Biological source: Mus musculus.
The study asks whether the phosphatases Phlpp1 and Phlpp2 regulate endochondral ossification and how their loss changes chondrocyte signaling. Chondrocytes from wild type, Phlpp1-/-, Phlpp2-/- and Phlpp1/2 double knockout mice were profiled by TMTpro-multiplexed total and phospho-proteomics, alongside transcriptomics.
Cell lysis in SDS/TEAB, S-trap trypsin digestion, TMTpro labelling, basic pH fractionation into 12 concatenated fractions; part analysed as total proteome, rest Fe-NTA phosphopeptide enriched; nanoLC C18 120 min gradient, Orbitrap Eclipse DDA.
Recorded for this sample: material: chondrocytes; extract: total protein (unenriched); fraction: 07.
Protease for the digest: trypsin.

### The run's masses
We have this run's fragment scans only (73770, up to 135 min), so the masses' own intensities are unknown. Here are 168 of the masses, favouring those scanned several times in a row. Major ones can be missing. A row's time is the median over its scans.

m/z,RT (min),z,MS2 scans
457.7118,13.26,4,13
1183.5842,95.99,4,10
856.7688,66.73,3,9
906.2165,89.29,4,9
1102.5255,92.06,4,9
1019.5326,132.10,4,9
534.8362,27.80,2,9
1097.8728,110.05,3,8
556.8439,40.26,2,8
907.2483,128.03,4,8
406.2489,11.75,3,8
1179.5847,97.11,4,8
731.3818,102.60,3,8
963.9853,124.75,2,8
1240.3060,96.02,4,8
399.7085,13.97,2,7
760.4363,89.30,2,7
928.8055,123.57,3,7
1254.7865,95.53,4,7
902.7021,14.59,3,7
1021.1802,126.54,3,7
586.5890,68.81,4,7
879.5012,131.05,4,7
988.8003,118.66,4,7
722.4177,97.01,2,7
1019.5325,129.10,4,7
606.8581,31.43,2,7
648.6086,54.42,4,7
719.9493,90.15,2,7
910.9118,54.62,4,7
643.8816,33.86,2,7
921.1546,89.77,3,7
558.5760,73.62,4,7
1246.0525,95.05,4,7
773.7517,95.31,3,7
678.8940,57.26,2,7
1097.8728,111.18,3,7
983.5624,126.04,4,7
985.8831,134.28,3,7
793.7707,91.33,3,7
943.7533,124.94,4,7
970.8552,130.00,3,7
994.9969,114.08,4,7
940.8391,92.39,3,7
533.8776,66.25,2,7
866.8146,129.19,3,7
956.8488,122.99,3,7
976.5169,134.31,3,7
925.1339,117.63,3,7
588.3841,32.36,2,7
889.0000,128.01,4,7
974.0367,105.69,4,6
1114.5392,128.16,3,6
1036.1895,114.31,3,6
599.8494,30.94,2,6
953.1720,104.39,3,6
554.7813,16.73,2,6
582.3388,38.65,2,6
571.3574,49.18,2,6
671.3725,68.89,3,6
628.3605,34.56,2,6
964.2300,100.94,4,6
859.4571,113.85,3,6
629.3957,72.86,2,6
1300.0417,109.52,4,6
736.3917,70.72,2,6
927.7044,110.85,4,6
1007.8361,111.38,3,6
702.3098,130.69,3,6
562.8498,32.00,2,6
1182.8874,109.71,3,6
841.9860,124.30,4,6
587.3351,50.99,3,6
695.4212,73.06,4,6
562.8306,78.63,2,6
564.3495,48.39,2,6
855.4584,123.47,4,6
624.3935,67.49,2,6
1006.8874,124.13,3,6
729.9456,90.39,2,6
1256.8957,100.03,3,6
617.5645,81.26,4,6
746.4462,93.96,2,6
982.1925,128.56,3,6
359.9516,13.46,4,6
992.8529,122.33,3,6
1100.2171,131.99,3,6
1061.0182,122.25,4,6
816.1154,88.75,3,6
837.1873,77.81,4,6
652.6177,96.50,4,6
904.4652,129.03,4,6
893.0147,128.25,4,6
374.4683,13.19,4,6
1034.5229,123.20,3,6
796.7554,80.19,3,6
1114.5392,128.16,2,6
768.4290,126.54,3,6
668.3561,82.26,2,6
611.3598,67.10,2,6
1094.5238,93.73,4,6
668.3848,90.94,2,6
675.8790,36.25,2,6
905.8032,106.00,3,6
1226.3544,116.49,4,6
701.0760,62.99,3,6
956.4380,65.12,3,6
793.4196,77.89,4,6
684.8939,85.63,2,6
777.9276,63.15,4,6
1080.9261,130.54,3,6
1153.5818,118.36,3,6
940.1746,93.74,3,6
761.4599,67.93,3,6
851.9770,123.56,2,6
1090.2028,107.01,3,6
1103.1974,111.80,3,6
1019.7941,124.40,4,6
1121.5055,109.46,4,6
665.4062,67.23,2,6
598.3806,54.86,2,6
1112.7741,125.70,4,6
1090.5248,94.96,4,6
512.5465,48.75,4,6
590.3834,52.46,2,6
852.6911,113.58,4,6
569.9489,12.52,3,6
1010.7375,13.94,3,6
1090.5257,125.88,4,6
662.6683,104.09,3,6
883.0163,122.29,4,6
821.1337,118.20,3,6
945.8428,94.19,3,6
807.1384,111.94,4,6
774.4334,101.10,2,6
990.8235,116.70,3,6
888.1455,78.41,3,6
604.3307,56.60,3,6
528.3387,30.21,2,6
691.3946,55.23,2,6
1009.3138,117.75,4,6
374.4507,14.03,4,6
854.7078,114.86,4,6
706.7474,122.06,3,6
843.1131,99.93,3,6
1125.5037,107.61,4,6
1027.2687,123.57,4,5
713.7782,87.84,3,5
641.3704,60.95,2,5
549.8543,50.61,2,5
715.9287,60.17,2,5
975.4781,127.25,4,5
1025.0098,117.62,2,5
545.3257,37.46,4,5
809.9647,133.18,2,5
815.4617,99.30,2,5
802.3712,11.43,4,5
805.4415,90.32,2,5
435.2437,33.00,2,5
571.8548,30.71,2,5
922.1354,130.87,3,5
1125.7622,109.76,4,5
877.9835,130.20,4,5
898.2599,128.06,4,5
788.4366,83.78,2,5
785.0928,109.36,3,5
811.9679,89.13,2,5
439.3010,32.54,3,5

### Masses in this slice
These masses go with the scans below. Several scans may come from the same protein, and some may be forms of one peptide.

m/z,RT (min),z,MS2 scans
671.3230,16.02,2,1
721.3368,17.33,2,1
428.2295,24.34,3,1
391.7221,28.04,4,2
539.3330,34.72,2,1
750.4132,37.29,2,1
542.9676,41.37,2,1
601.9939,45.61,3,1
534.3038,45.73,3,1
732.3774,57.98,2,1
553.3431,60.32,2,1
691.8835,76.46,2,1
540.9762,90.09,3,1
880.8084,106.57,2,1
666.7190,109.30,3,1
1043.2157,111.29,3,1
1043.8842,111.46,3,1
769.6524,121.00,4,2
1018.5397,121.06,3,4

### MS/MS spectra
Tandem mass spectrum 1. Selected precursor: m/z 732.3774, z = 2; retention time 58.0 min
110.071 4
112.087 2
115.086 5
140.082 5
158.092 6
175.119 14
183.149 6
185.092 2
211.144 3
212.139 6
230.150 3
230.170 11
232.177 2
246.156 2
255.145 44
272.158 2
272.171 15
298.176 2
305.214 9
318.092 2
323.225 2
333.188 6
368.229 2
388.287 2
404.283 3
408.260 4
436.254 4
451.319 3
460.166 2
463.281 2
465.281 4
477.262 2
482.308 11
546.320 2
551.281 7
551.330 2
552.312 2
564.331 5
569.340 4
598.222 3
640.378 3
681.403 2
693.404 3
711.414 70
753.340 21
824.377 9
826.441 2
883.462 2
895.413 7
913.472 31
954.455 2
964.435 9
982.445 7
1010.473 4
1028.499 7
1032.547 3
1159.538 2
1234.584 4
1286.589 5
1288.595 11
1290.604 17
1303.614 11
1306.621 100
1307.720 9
Sequences that fit:
1) (tmtpro)-MDSDAASPLPR, probability 99%
Fragment annotation: 112.087 = imm(R-NH3) | 158.092 = y1-NH3 | 175.119 = y1 | 183.149 = int. PL-CO | 185.092 = int. SP | 211.144 = int. PL | 255.145 = y2-NH3 | 272.171 = y2 | 298.176 = int. SPL | 305.214 = cleaved tag | 318.092 = int. DSD | 368.229 = y3-NH3 | 408.260 = a1 | 436.254 = b1 | 465.281 = y4-NH3 | 482.308 = y4 | 551.281 = b2 | 551.330 = y5-H2O | 552.312 = y5-NH3 | 569.340 = y5 | 640.378 = y6 | 693.404 = y7-H2O | 711.414 = y7 | 753.340 = b4 | 824.377 = b5 | 826.441 = y8 | 895.413 = b6 | 913.472 = y9 | 954.455 = a7 | 964.435 = b7-H2O | 982.445 = b7 | 1028.499 = y10

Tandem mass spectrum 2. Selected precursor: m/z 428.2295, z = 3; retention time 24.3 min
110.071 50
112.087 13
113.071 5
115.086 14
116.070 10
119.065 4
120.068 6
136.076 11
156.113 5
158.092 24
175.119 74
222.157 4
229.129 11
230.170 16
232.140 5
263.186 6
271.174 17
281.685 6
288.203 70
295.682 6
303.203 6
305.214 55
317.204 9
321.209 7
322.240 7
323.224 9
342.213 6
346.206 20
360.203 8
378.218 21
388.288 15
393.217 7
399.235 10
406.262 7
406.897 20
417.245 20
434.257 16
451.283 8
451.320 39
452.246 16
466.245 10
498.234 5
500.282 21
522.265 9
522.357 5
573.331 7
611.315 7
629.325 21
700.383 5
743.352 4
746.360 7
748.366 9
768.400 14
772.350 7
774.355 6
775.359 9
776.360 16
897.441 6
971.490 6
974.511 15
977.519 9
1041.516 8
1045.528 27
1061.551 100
Sequences that fit:
1) (tmtpro)-EREM(ox)ELR, probability 99%
Fragment annotation: 112.087 = imm(R-NH3) | 158.092 = y1-NH3 | 175.119 = y1 | 271.174 = y2-NH3 | 288.203 = y2 | 295.682 = b2^2 | 305.214 = cleaved tag | 360.203 = b3^2 | 399.235 = y3-H2O | 406.262 = a1 | 406.897 = parent-CH4SO^3 | 417.245 = y3 | 434.257 = b1 | 500.282 = y4-CH4SO | 573.331 = b2-NH3 | 629.325 = y5-CH4SO

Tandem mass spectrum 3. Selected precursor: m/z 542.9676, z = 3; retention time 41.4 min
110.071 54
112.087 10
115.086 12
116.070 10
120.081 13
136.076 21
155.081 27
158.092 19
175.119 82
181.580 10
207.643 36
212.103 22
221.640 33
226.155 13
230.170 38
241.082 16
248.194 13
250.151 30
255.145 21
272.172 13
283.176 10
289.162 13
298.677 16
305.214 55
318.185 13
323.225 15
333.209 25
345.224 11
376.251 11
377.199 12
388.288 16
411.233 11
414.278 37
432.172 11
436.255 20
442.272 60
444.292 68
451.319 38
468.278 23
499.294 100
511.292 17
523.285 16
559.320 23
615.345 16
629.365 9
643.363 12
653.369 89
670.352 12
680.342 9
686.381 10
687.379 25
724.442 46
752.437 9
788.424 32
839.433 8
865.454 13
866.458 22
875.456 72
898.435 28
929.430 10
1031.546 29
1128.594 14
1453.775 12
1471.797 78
Sequences that fit:
1) (tmtpro)-HGPGVSTQDVAVR, probability 99%
Fragment annotation: 110.071 = imm(H) | 112.087 = imm(R-NH3) | 155.081 = int. GP | 158.092 = y1-NH3 | 175.119 = y1 | 212.103 = int. GPG | 221.640 = b1^2 | 250.151 = b2^2 | 298.677 = b3^2 | 305.214 = cleaved tag | 318.185 = b4-H2O^2 | 345.224 = y3 | 411.233 = b6-H2O^2 | 414.278 = a1 | 432.172 = int. STQD | 442.272 = b1 | 444.292 = y4 | 499.294 = b2 | 559.320 = y5 | 653.369 = b4 | 670.352 = y6-NH3 | 687.379 = y6 | 724.442 = a5 | 752.437 = b5 | 788.424 = y7 | 875.456 = y8 | 1031.546 = y10 | 1128.594 = y11

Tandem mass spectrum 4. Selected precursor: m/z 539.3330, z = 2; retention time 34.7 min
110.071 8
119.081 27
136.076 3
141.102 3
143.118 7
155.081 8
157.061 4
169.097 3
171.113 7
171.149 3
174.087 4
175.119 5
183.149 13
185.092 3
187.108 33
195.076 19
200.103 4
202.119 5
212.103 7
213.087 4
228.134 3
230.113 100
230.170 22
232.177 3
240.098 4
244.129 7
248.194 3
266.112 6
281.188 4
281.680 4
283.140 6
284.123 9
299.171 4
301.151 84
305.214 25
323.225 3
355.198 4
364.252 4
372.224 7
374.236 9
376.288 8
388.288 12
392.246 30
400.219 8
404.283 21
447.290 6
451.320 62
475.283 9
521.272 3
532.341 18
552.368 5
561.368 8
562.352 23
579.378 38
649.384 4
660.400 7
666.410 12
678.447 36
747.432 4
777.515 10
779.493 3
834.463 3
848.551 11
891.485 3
Sequences that fit:
1) TQAVVQK(tmtpro), probability 99%
Fragment annotation: 143.118 = int. AV-CO | 171.113 = int. AV | 200.103 = int. QA | 202.119 = a2 | 212.103 = b2-H2O | 213.087 = b2-NH3 | 228.134 = int. VQ | 230.113 = b2 | 283.140 = b3-H2O | 284.123 = b3-NH3 | 299.171 = int. QAV | 301.151 = b3 | 305.214 = cleaved tag | 372.224 = a4 | 400.219 = b4 | 451.320 = y1 | 561.368 = y2-H2O | 562.352 = y2-NH3 | 579.378 = y2 | 678.447 = y3 | 777.515 = y4 | 848.551 = y5

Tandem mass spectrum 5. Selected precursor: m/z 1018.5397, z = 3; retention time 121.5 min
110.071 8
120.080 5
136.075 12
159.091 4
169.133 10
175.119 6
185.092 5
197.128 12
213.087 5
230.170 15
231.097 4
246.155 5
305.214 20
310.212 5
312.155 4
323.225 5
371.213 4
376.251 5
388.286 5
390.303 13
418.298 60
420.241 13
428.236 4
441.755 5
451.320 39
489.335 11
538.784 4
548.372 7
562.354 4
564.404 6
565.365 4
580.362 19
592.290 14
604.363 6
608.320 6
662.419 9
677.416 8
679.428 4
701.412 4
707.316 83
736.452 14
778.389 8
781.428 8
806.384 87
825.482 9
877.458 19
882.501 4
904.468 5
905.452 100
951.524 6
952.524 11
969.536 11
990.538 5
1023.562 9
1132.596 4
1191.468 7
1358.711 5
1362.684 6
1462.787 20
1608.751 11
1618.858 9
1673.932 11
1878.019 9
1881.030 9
Sequences that fit:
1) (tmtpro)-IPFYGSYTEMDPVIIASEGVEK(tmtpro), probability 99%
Fragment annotation: 120.080 = imm(F) | 136.075 = imm(Y) | 305.214 = cleaved tag | 310.212 = int. PVI | 312.155 = int. DPV | 390.303 = a1 | 418.298 = b1 | 451.320 = y1 | 562.354 = y2-H2O | 580.362 = y2 | 662.419 = b3 | 679.428 = y3 | 736.452 = y4 | 825.482 = b4 | 882.501 = b5 | 951.524 = b6-H2O | 952.524 = y6 | 969.536 = b6 | 1023.562 = y7 | 1132.596 = b7 | 1362.684 = b9 | 1608.751 = b11

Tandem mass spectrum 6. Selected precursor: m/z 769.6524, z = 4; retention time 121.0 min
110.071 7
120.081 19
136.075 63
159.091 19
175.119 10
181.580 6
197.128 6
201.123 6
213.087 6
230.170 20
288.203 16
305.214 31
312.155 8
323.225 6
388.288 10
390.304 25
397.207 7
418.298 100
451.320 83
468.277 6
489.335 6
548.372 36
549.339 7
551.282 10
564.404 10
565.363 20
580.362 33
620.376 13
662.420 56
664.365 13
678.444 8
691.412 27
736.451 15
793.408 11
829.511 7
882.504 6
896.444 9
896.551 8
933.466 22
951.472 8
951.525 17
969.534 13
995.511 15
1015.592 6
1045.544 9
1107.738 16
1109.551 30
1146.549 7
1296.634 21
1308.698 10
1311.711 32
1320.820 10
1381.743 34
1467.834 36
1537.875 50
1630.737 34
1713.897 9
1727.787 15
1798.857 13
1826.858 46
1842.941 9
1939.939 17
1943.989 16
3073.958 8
Against scan 5, this peptide measures about 21.98 Da heavier. The peaks in common include that scan's b1, b3, b5, b6, y1, y2 and y4. Shifted by that mass: that scan's b11 to 1630.737.
Sequences that fit:
1) (tmtpro)-IPFYGSYTEMDPVIIASEGVEK(tmtpro) + a sodium ion in place of a proton (+21.982 Da) (site open), probability 90%
Fragment annotation: 120.081 = imm(F) | 136.075 = imm(Y) | 197.128 = int. PV | 305.214 = cleaved tag | 390.304 = a1 | 418.298 = b1 | 451.320 = y1 | 580.362 = y2 | 662.420 = b3 | 736.451 = y4 | 882.504 = b5 | 951.525 = b6-H2O | 969.534 = b6 | 1630.737 = b11 | 1713.897 = y13 | 1727.787 = b12 | 1798.857 = a13 | 1826.858 = b13 | 1842.941 = y14 | 1939.939 = b14 | 1943.989 = y15

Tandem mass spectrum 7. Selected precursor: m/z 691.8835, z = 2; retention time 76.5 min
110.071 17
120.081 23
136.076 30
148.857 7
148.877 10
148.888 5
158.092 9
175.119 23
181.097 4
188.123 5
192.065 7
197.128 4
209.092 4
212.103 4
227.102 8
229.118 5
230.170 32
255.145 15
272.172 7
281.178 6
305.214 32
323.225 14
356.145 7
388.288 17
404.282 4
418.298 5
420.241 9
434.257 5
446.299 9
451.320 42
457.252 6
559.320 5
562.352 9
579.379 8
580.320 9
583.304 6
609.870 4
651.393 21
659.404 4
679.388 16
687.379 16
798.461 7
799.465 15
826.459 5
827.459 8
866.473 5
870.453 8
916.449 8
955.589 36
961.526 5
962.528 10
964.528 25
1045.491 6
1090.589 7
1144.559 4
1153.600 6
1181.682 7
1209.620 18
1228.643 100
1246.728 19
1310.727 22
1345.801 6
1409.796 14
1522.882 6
Sequences that fit:
1) (tmtpro)-DYLSSLQPR, probability 90%
Fragment annotation: 136.076 = imm(Y) | 158.092 = y1-NH3 | 175.119 = y1 | 255.145 = y2-NH3 | 272.172 = y2 | 305.214 = cleaved tag | 420.241 = b1 | 583.304 = b2 | 687.379 = y6 | 870.453 = b5

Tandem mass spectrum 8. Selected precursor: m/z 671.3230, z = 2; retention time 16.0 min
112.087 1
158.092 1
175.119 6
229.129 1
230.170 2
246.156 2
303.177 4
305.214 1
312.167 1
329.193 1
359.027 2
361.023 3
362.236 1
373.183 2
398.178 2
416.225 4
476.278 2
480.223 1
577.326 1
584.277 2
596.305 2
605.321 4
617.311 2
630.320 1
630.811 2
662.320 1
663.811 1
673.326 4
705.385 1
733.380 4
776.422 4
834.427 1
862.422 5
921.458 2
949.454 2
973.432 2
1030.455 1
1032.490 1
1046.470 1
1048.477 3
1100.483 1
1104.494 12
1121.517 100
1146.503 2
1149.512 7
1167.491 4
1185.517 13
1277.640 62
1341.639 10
Sequences that fit:
1) (tmtpro)-GNEQESM(ox)AR, probability 90%
Fragment annotation: 112.087 = imm(R-NH3) | 158.092 = y1-NH3 | 175.119 = y1 | 229.129 = y2-NH3 | 246.156 = y2 | 305.214 = cleaved tag | 329.193 = y3-CH4SO | 362.236 = b1 | 416.225 = y4-CH4SO | 476.278 = b2 | 480.223 = y4 | 577.326 = a3 | 605.321 = b3 | 662.320 = parent-H2O^2 | 673.326 = y6-CH4SO | 705.385 = a4 | 733.380 = b4 | 834.427 = a5 | 862.422 = b5 | 921.458 = a6 | 949.454 = b6 | 1032.490 = b7-CH4SO | 1149.512 = b8-H2O | 1341.639 = parent

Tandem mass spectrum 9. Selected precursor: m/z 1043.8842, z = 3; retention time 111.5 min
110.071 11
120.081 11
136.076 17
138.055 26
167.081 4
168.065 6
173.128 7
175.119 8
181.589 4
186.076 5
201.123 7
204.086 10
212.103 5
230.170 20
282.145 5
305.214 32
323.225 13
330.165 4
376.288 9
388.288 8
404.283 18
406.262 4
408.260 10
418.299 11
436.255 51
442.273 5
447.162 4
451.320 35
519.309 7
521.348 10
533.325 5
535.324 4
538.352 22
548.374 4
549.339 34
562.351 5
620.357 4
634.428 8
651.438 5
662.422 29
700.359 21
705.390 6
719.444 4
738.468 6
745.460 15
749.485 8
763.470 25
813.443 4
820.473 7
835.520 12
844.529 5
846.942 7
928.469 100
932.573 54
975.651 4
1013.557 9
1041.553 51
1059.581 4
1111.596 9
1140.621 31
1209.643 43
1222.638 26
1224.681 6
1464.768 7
Sequences that fit:
1) (tmtpro)-HEEIDLVSLEEFYSEAPPSISK(tmtpro) picked at isotope +2, probability 99%
Fragment annotation: 110.071 = imm(H) | 120.081 = imm(F) | 136.076 = imm(Y) | 173.128 = int. SL-CO | 201.123 = int. SL | 282.145 = int. PPS | 305.214 = cleaved tag | 330.165 = int. SLE | 442.273 = b1 | 451.320 = y1 | 538.352 = y2 | 651.438 = y3 | 700.359 = b3 | 738.468 = y4 | 813.443 = b4 | 835.520 = y5 | 928.469 = b5 | 932.573 = y6 | 1013.557 = a6 | 1041.553 = b6 | 1140.621 = b7 | 1209.643 = b8-H2O

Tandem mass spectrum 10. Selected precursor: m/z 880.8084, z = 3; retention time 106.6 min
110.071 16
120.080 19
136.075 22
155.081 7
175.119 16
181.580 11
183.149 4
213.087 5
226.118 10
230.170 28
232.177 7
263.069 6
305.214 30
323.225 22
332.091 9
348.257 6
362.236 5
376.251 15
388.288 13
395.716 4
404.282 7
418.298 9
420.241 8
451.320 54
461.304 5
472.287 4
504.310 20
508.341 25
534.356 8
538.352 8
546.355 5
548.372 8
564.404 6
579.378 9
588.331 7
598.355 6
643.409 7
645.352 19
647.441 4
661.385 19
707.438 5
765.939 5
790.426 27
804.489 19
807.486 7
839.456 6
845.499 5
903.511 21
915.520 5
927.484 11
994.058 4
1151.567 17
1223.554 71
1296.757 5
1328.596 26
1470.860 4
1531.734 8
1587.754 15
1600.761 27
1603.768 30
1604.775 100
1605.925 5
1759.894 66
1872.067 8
Sequences that fit:
1) (tmtpro)-DLQEIM(ox)DSLVLEEPGAAGK(tmtpro) picked at isotope +1, probability 99%
Fragment annotation: 305.214 = cleaved tag | 420.241 = b1 | 451.320 = y1 | 508.341 = y2 | 579.378 = y3 | 588.331 = y9^2 | 661.385 = b3 | 707.438 = y5 | 790.426 = b4 | 804.489 = y6 | 903.511 = b5 | 915.520 = y7-H2O

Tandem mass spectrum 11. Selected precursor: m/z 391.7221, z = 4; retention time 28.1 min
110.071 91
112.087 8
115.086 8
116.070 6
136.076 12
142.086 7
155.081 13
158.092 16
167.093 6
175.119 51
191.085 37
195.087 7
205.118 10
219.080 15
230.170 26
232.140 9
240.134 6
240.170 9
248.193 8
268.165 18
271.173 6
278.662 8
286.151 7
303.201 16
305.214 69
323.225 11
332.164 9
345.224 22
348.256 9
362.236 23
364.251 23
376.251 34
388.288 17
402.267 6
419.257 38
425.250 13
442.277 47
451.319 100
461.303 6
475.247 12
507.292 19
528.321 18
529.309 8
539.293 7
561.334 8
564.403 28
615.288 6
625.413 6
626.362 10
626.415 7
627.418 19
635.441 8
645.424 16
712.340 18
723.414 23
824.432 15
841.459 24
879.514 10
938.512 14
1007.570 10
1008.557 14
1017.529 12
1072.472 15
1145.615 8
Sequences that fit:
1) (tmtpro)-GGHERPPSPGLR, probability 99%
Fragment annotation: 110.071 = imm(H) | 112.087 = imm(R-NH3) | 158.092 = y1-NH3 | 175.119 = y1 | 268.165 = int. PGL | 271.173 = y2-NH3 | 278.662 = b3^2 | 305.214 = cleaved tag | 345.224 = y3 | 362.236 = b1 | 419.257 = b2 | 425.250 = y4-NH3 | 442.277 = y4 | 528.321 = a3 | 529.309 = y5 | 626.362 = y6 | 723.414 = y7 | 824.432 = b5-NH3 | 841.459 = b5 | 879.514 = y8 | 938.512 = b6 | 1008.557 = y9 | 1145.615 = y10

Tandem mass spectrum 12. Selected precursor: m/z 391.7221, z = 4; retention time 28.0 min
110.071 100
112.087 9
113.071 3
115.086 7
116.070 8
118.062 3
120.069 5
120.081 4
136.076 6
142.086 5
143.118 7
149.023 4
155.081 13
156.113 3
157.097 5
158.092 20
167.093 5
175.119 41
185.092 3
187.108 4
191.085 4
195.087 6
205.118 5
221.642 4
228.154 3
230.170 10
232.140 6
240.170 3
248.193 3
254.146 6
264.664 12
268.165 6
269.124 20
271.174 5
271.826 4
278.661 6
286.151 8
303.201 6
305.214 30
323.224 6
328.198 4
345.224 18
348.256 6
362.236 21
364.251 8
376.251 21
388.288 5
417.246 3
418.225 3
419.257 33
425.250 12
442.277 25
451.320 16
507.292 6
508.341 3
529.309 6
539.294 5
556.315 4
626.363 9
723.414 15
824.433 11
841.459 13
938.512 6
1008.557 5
Same precursor as scan 11 and at about the same time. Shared peaks include scan 11's b6, y1, y3, y4, y5, y6, y7 and y9.
Sequences that fit:
1) (tmtpro)-GGHERPPSPGLR, probability 99%
Fragment annotation: 110.071 = imm(H) | 112.087 = imm(R-NH3) | 155.081 = int. PG | 157.097 = int. PS-CO | 158.092 = y1-NH3 | 167.093 = int. GH-CO | 175.119 = y1 | 185.092 = int. PS | 195.087 = int. GH | 221.642 = y4^2 | 268.165 = int. PGL | 271.174 = y2-NH3 | 278.661 = b3^2 | 286.151 = int. ER | 305.214 = cleaved tag | 328.198 = y3-NH3 | 345.224 = y3 | 362.236 = b1 | 419.257 = b2 | 425.250 = y4-NH3 | 442.277 = y4 | 529.309 = y5 | 556.315 = b3 | 626.363 = y6 | 723.414 = y7 | 824.433 = b5-NH3 | 841.459 = b5 | 938.512 = b6 | 1008.557 = y9

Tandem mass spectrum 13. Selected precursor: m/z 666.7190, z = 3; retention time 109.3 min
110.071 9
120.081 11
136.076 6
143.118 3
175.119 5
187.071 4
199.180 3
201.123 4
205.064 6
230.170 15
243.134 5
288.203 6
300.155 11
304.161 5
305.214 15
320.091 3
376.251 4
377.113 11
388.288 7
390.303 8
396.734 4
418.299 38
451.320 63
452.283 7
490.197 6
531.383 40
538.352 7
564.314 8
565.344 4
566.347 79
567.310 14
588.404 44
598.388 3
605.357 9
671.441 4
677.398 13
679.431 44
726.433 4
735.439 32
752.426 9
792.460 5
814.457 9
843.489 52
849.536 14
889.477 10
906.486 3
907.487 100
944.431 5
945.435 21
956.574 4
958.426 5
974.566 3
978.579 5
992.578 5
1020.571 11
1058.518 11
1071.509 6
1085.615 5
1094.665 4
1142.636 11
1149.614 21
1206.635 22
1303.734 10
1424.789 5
Sequences that fit:
1) (tmtpro)-LLGM(ox)GDIEGLIDK(tmtpro), probability 99%
Fragment annotation: 187.071 = int. EG | 205.064 = int. GM(ox) | 243.134 = int. IE | 300.155 = int. IEG | 305.214 = cleaved tag | 320.091 = int. M(ox)GD | 377.113 = int. GM(ox)GD | 390.303 = a1 | 418.299 = b1 | 451.320 = y1 | 531.383 = b2 | 566.347 = y2 | 588.404 = b3 | 671.441 = b4-CH4SO | 679.431 = y3 | 735.439 = b4 | 792.460 = b5 | 843.489 = b6-CH4SO | 849.536 = y5 | 889.477 = b6-H2O | 907.487 = b6 | 956.574 = b7-CH4SO | 978.579 = y6 | 992.578 = a7 | 1020.571 = b7 | 1085.615 = b8-CH4SO | 1142.636 = b9-CH4SO | 1149.614 = b8 | 1206.635 = b9

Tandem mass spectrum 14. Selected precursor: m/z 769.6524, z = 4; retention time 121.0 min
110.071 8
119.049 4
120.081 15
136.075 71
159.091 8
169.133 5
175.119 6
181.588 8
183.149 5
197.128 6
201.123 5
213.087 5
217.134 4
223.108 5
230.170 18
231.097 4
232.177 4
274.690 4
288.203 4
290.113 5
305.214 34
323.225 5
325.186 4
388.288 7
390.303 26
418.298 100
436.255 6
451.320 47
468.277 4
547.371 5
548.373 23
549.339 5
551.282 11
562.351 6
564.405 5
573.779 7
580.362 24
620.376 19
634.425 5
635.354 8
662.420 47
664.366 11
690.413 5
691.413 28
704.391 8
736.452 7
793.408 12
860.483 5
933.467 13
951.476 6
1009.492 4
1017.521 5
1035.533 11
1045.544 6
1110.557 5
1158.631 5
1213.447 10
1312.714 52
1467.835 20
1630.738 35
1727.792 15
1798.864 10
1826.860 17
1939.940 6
Sequences that fit:
1) (tmtpro)-IPFYGSYTEMDPVIIASEGVEK(tmtpro) and a sodium ion in place of a proton (+21.982 Da), position not fixed by the fragments, probability 40%
Fragment annotation: 120.081 = imm(F) | 136.075 = imm(Y) | 169.133 = int. PV-CO | 197.128 = int. PV | 213.087 = int. DP | 305.214 = cleaved tag | 390.303 = a1 | 418.298 = b1 | 451.320 = y1 | 562.351 = y2-H2O | 580.362 = y2 | 634.425 = a3 | 662.420 = b3 | 736.452 = y4 | 1630.738 = b11 | 1727.792 = b12 | 1798.864 = a13 | 1826.860 = b13 | 1939.940 = b14

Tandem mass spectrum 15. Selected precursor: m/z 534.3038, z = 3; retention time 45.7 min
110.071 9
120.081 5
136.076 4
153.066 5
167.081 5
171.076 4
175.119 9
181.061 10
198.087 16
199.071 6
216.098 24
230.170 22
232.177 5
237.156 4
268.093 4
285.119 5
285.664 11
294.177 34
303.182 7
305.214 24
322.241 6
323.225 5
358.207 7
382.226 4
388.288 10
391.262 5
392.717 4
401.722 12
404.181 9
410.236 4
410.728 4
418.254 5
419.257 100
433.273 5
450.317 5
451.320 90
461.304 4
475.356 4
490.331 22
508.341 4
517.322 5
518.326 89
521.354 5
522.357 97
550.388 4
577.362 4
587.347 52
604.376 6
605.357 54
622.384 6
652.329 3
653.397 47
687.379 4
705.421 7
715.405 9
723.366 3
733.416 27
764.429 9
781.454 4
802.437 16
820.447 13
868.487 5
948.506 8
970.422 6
Sequences that fit:
1) (tmtpro)-NVSQSQMAK(tmtpro), probability 99%
Fragment annotation: 198.087 = int. SQ-H2O | 216.098 = int. SQ | 305.214 = cleaved tag | 391.262 = a1 | 419.257 = b1 | 451.320 = y1 | 490.331 = a2 | 518.326 = b2 | 522.357 = y2 | 577.362 = a3 | 587.347 = b3-H2O | 605.357 = b3 | 653.397 = y3 | 705.421 = a4 | 715.405 = b4-H2O | 733.416 = b4 | 764.429 = y4-NH3 | 781.454 = y4 | 802.437 = b5-H2O | 820.447 = b5 | 868.487 = y5 | 948.506 = b6

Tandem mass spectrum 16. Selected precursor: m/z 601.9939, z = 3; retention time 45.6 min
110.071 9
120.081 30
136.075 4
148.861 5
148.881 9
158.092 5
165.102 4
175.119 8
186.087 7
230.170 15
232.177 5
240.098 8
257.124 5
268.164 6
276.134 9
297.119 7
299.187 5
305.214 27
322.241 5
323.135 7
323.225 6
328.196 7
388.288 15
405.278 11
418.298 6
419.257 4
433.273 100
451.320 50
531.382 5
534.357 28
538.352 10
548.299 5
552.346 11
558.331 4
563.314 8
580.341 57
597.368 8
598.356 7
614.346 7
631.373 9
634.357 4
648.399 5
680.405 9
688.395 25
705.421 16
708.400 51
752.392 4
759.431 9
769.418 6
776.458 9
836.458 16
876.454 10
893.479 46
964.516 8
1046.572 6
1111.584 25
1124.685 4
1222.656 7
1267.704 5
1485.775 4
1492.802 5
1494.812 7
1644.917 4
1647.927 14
Sequences that fit:
1) (tmtpro)-QFQQGAAGNM(ox)K(tmtpro), probability 99%
Fragment annotation: 120.081 = imm(F) | 158.092 = int. QG-CO | 186.087 = int. QG | 257.124 = int. QQ | 276.134 = int. FQ | 305.214 = cleaved tag | 405.278 = a1 | 433.273 = b1 | 451.320 = y1 | 534.357 = y2-CH4SO | 552.346 = a2 | 563.314 = b2-NH3 | 580.341 = b2 | 598.356 = y2 | 648.399 = y3-CH4SO | 680.405 = a3 | 705.421 = y4-CH4SO | 708.400 = b3 | 752.392 = y4-NH3 | 769.418 = y4 | 776.458 = y5-CH4SO | 836.458 = b4 | 876.454 = b5-NH3 | 893.479 = b5 | 964.516 = b6

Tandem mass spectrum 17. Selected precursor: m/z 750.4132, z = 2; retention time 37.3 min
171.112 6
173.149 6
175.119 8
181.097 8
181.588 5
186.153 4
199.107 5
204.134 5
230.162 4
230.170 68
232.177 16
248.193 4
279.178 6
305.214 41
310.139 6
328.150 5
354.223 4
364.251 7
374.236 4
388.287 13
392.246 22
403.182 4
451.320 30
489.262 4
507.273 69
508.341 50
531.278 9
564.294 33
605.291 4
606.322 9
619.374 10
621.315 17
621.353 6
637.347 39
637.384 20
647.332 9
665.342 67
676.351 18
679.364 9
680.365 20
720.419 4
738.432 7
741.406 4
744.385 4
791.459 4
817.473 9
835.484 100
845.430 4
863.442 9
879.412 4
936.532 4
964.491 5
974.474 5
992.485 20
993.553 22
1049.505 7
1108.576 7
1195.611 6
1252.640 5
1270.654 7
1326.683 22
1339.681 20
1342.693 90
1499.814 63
Sequences that fit:
1) (tmtpro)-SDGTPTEGK(tmtpro), probability 99%
Fragment annotation: 171.112 = int. TP-CO | 181.097 = int. TP-H2O | 199.107 = int. TP | 305.214 = cleaved tag | 310.139 = int. PTE-H2O | 328.150 = int. PTE | 364.251 = a1 | 392.246 = b1 | 451.320 = y1 | 489.262 = b2-H2O | 507.273 = b2 | 508.341 = y2 | 564.294 = b3 | 619.374 = y3-H2O | 637.347 = a4 | 637.384 = y3 | 647.332 = b4-H2O | 665.342 = b4 | 720.419 = y4-H2O | 738.432 = y4 | 741.406 = parent-H2O^2 | 744.385 = b5-H2O | 817.473 = y5-H2O | 835.484 = y5 | 845.430 = b6-H2O | 863.442 = b6 | 936.532 = y6 | 964.491 = a7 | 974.474 = b7-H2O | 992.485 = b7 | 993.553 = y7 | 1049.505 = b8 | 1108.576 = y8 | 1499.814 = parent

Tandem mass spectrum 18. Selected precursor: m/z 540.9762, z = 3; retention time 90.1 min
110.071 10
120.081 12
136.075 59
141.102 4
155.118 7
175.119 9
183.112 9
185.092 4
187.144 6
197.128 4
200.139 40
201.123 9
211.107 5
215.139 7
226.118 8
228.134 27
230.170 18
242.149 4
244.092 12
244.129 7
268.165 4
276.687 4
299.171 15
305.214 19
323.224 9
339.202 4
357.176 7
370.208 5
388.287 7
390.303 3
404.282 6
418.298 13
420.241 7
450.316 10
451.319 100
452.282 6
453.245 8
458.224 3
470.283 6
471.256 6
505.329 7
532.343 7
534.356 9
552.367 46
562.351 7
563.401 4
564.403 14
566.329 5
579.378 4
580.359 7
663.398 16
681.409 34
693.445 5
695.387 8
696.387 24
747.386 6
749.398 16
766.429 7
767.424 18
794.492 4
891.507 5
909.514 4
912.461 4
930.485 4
Sequences that fit:
1) NLAATLQDIETK(tmtpro), probability 99%
Fragment annotation: 187.144 = int. TL-CO | 197.128 = int. TL-H2O | 200.139 = a2 | 211.107 = b2-NH3 | 215.139 = int. TL | 226.118 = int. AAT-H2O | 228.134 = b2 | 242.149 = int. LQ | 244.092 = int. QD | 244.129 = int. AAT | 276.687 = y2^2 | 299.171 = b3 | 305.214 = cleaved tag | 357.176 = int. LQD | 370.208 = b4 | 451.319 = y1 | 453.245 = b5-H2O | 458.224 = int. TLQD | 471.256 = b5 | 534.356 = y2-H2O | 552.367 = y2 | 566.329 = b6-H2O | 663.398 = y3-H2O | 681.409 = y3 | 794.492 = y4 | 891.507 = y5-H2O | 909.514 = y5

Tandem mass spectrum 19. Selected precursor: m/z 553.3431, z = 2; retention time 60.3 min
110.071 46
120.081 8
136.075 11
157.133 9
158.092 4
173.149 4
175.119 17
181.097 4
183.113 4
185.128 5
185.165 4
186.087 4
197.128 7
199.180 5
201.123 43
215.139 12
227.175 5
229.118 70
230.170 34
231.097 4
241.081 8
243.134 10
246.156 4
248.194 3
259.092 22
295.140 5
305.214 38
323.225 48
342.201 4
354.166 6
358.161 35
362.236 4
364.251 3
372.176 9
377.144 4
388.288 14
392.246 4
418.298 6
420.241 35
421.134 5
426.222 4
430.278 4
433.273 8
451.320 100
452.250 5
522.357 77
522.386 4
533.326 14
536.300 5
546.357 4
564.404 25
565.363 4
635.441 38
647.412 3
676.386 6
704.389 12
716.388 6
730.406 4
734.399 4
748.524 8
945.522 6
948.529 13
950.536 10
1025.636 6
Sequences that fit:
1) VEEILAK(tmtpro), probability 90%
Fragment annotation: 157.133 = int. LA-CO | 185.128 = int. LA | 199.180 = int. IL-CO | 201.123 = a2 | 215.139 = int. EI-CO | 227.175 = int. IL | 229.118 = b2 | 231.097 = int. EE-CO | 241.081 = int. EE-H2O | 243.134 = int. EI | 259.092 = int. EE | 305.214 = cleaved tag | 354.166 = int. EEI-H2O | 358.161 = b3 | 372.176 = int. EEI | 430.278 = y5-H2O^2 | 451.320 = y1 | 522.357 = y2 | 635.441 = y3 | 748.524 = y4

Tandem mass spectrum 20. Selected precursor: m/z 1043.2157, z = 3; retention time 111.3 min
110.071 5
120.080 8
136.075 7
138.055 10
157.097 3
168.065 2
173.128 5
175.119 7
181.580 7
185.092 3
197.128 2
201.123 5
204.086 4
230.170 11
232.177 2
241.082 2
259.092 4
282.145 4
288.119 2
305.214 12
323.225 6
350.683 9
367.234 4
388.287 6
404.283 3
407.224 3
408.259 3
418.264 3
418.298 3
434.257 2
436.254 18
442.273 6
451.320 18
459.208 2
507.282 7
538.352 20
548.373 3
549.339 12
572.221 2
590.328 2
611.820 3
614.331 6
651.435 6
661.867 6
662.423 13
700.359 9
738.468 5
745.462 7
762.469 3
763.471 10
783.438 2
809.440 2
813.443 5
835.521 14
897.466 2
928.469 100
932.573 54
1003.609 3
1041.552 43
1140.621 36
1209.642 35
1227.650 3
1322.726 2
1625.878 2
Sequences that fit:
1) (tmtpro)-HEEIDLVSLEEFYSEAPPSISK(tmtpro), probability 99%
Fragment annotation: 110.071 = imm(H) | 120.080 = imm(F) | 136.075 = imm(Y) | 157.097 = int. PS-CO | 173.128 = int. SL-CO | 185.092 = int. PS | 201.123 = int. SL | 241.082 = int. EE-H2O | 259.092 = int. EE | 282.145 = int. PPS | 288.119 = int. SEA | 305.214 = cleaved tag | 350.683 = b3^2 | 407.224 = b4^2 | 418.264 = y5^2 | 442.273 = b1 | 451.320 = y1 | 459.208 = int. SLEE | 538.352 = y2 | 614.331 = b8^2 | 651.435 = y3 | 661.867 = b9-H2O^2 | 700.359 = b3 | 738.468 = y4 | 813.443 = b4 | 835.521 = y5 | 928.469 = b5 | 932.573 = y6 | 1003.609 = y7 | 1041.552 = b6 | 1140.621 = b7 | 1209.642 = b8-H2O | 1227.650 = b8 | 1322.726 = b9-H2O

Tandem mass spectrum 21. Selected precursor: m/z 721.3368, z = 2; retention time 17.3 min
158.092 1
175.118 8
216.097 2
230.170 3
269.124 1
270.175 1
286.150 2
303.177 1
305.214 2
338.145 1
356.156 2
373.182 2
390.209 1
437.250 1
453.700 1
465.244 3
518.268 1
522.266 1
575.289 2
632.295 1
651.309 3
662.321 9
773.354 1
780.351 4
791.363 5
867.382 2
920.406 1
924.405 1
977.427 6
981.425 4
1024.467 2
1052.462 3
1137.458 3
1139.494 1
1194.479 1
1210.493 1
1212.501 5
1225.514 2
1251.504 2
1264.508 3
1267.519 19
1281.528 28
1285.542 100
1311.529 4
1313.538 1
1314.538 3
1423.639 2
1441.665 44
Sequences that fit:
1) (tmtpro)-C(cam)GEESGGASQR, probability 99%
Fragment annotation: 158.092 = y1-NH3 | 175.118 = y1 | 216.097 = int. GAS | 286.150 = y2-NH3 | 303.177 = y2 | 305.214 = cleaved tag | 373.182 = y3-NH3 | 390.209 = y3 | 437.250 = a1 | 465.244 = b1 | 518.268 = y5 | 522.266 = b2 | 575.289 = y6 | 651.309 = b3 | 662.321 = y7 | 773.354 = y8-H2O | 780.351 = b4 | 791.363 = y8 | 867.382 = b5 | 920.406 = y9 | 924.405 = b6 | 977.427 = y10 | 981.425 = b7 | 1024.467 = a8 | 1052.462 = b8 | 1139.494 = b9 | 1441.665 = parent

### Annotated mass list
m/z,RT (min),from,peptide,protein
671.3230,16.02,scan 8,(tmtpro)-GNEQESM(ox)AR,Srp54
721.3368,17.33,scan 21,(tmtpro)-C(cam)GEESGGASQR,Phldb1
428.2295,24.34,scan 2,(tmtpro)-EREM(ox)ELR,Phldb1 (or a close relative)
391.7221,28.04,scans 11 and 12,(tmtpro)-GGHERPPSPGLR,Phldb1
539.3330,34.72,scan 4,TQAVVQK(tmtpro),Phldb1
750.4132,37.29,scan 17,(tmtpro)-SDGTPTEGK(tmtpro),Thoc5
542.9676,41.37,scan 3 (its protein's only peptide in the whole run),(tmtpro)-HGPGVSTQDVAVR,Neo1 (rests on one peptide)
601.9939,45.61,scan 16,(tmtpro)-QFQQGAAGNM(ox)K(tmtpro),Srp54
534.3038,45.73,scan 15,(tmtpro)-NVSQSQMAK(tmtpro),Srp54
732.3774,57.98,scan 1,(tmtpro)-MDSDAASPLPR,Phldb1
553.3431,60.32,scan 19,VEEILAK(tmtpro),Tnks1bp1 (or a close relative)
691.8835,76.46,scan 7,(tmtpro)-DYLSSLQPR,Thoc5
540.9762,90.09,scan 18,NLAATLQDIETK(tmtpro),Phldb1
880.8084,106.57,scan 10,(tmtpro)-DLQEIM(ox)DSLVLEEPGAAGK(tmtpro) picked at isotope +1,Phldb1
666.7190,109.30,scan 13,(tmtpro)-LLGM(ox)GDIEGLIDK(tmtpro),Srp54
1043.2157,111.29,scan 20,(tmtpro)-HEEIDLVSLEEFYSEAPPSISK(tmtpro),Thoc5
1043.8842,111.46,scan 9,(tmtpro)-HEEIDLVSLEEFYSEAPPSISK(tmtpro) picked at isotope +2,Thoc5
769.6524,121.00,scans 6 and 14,"(tmtpro)-IPFYGSYTEMDPVIIASEGVEK(tmtpro) and a sodium ion in place of a proton (+21.982 Da), position not fixed by the fragments",Srp54
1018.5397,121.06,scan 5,(tmtpro)-IPFYGSYTEMDPVIIASEGVEK(tmtpro),Srp54

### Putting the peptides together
- Scans 1, 2, 4, 10, 11, 12, 18 and 21: 7 peptides of Pleckstrin homology-like domain family B member 1 (Phldb1, Q6PDH0). These scans cover residues 15-21, 196-214, 318-329, 669-679, 970-980, 1026-1037 and 1175-1181 of its 1371 residues. 1 of the peptides could also come from a close relative.
- Scans 5, 6, 8, 13, 15 and 16: 5 peptides of Signal recognition particle subunit SRP54 (Srp54, P14576). These scans cover residues 157-178, 294-306, 363-371, 449-457 and 486-496 of its 504 residues. Scan 14 may belong here too.
- Scans 7, 9, 17 and 20: 3 peptides of THO complex subunit 5 homolog (Thoc5, Q8BKT7). These scans cover residues 16-24, 154-175 and 224-232 of its 683 residues.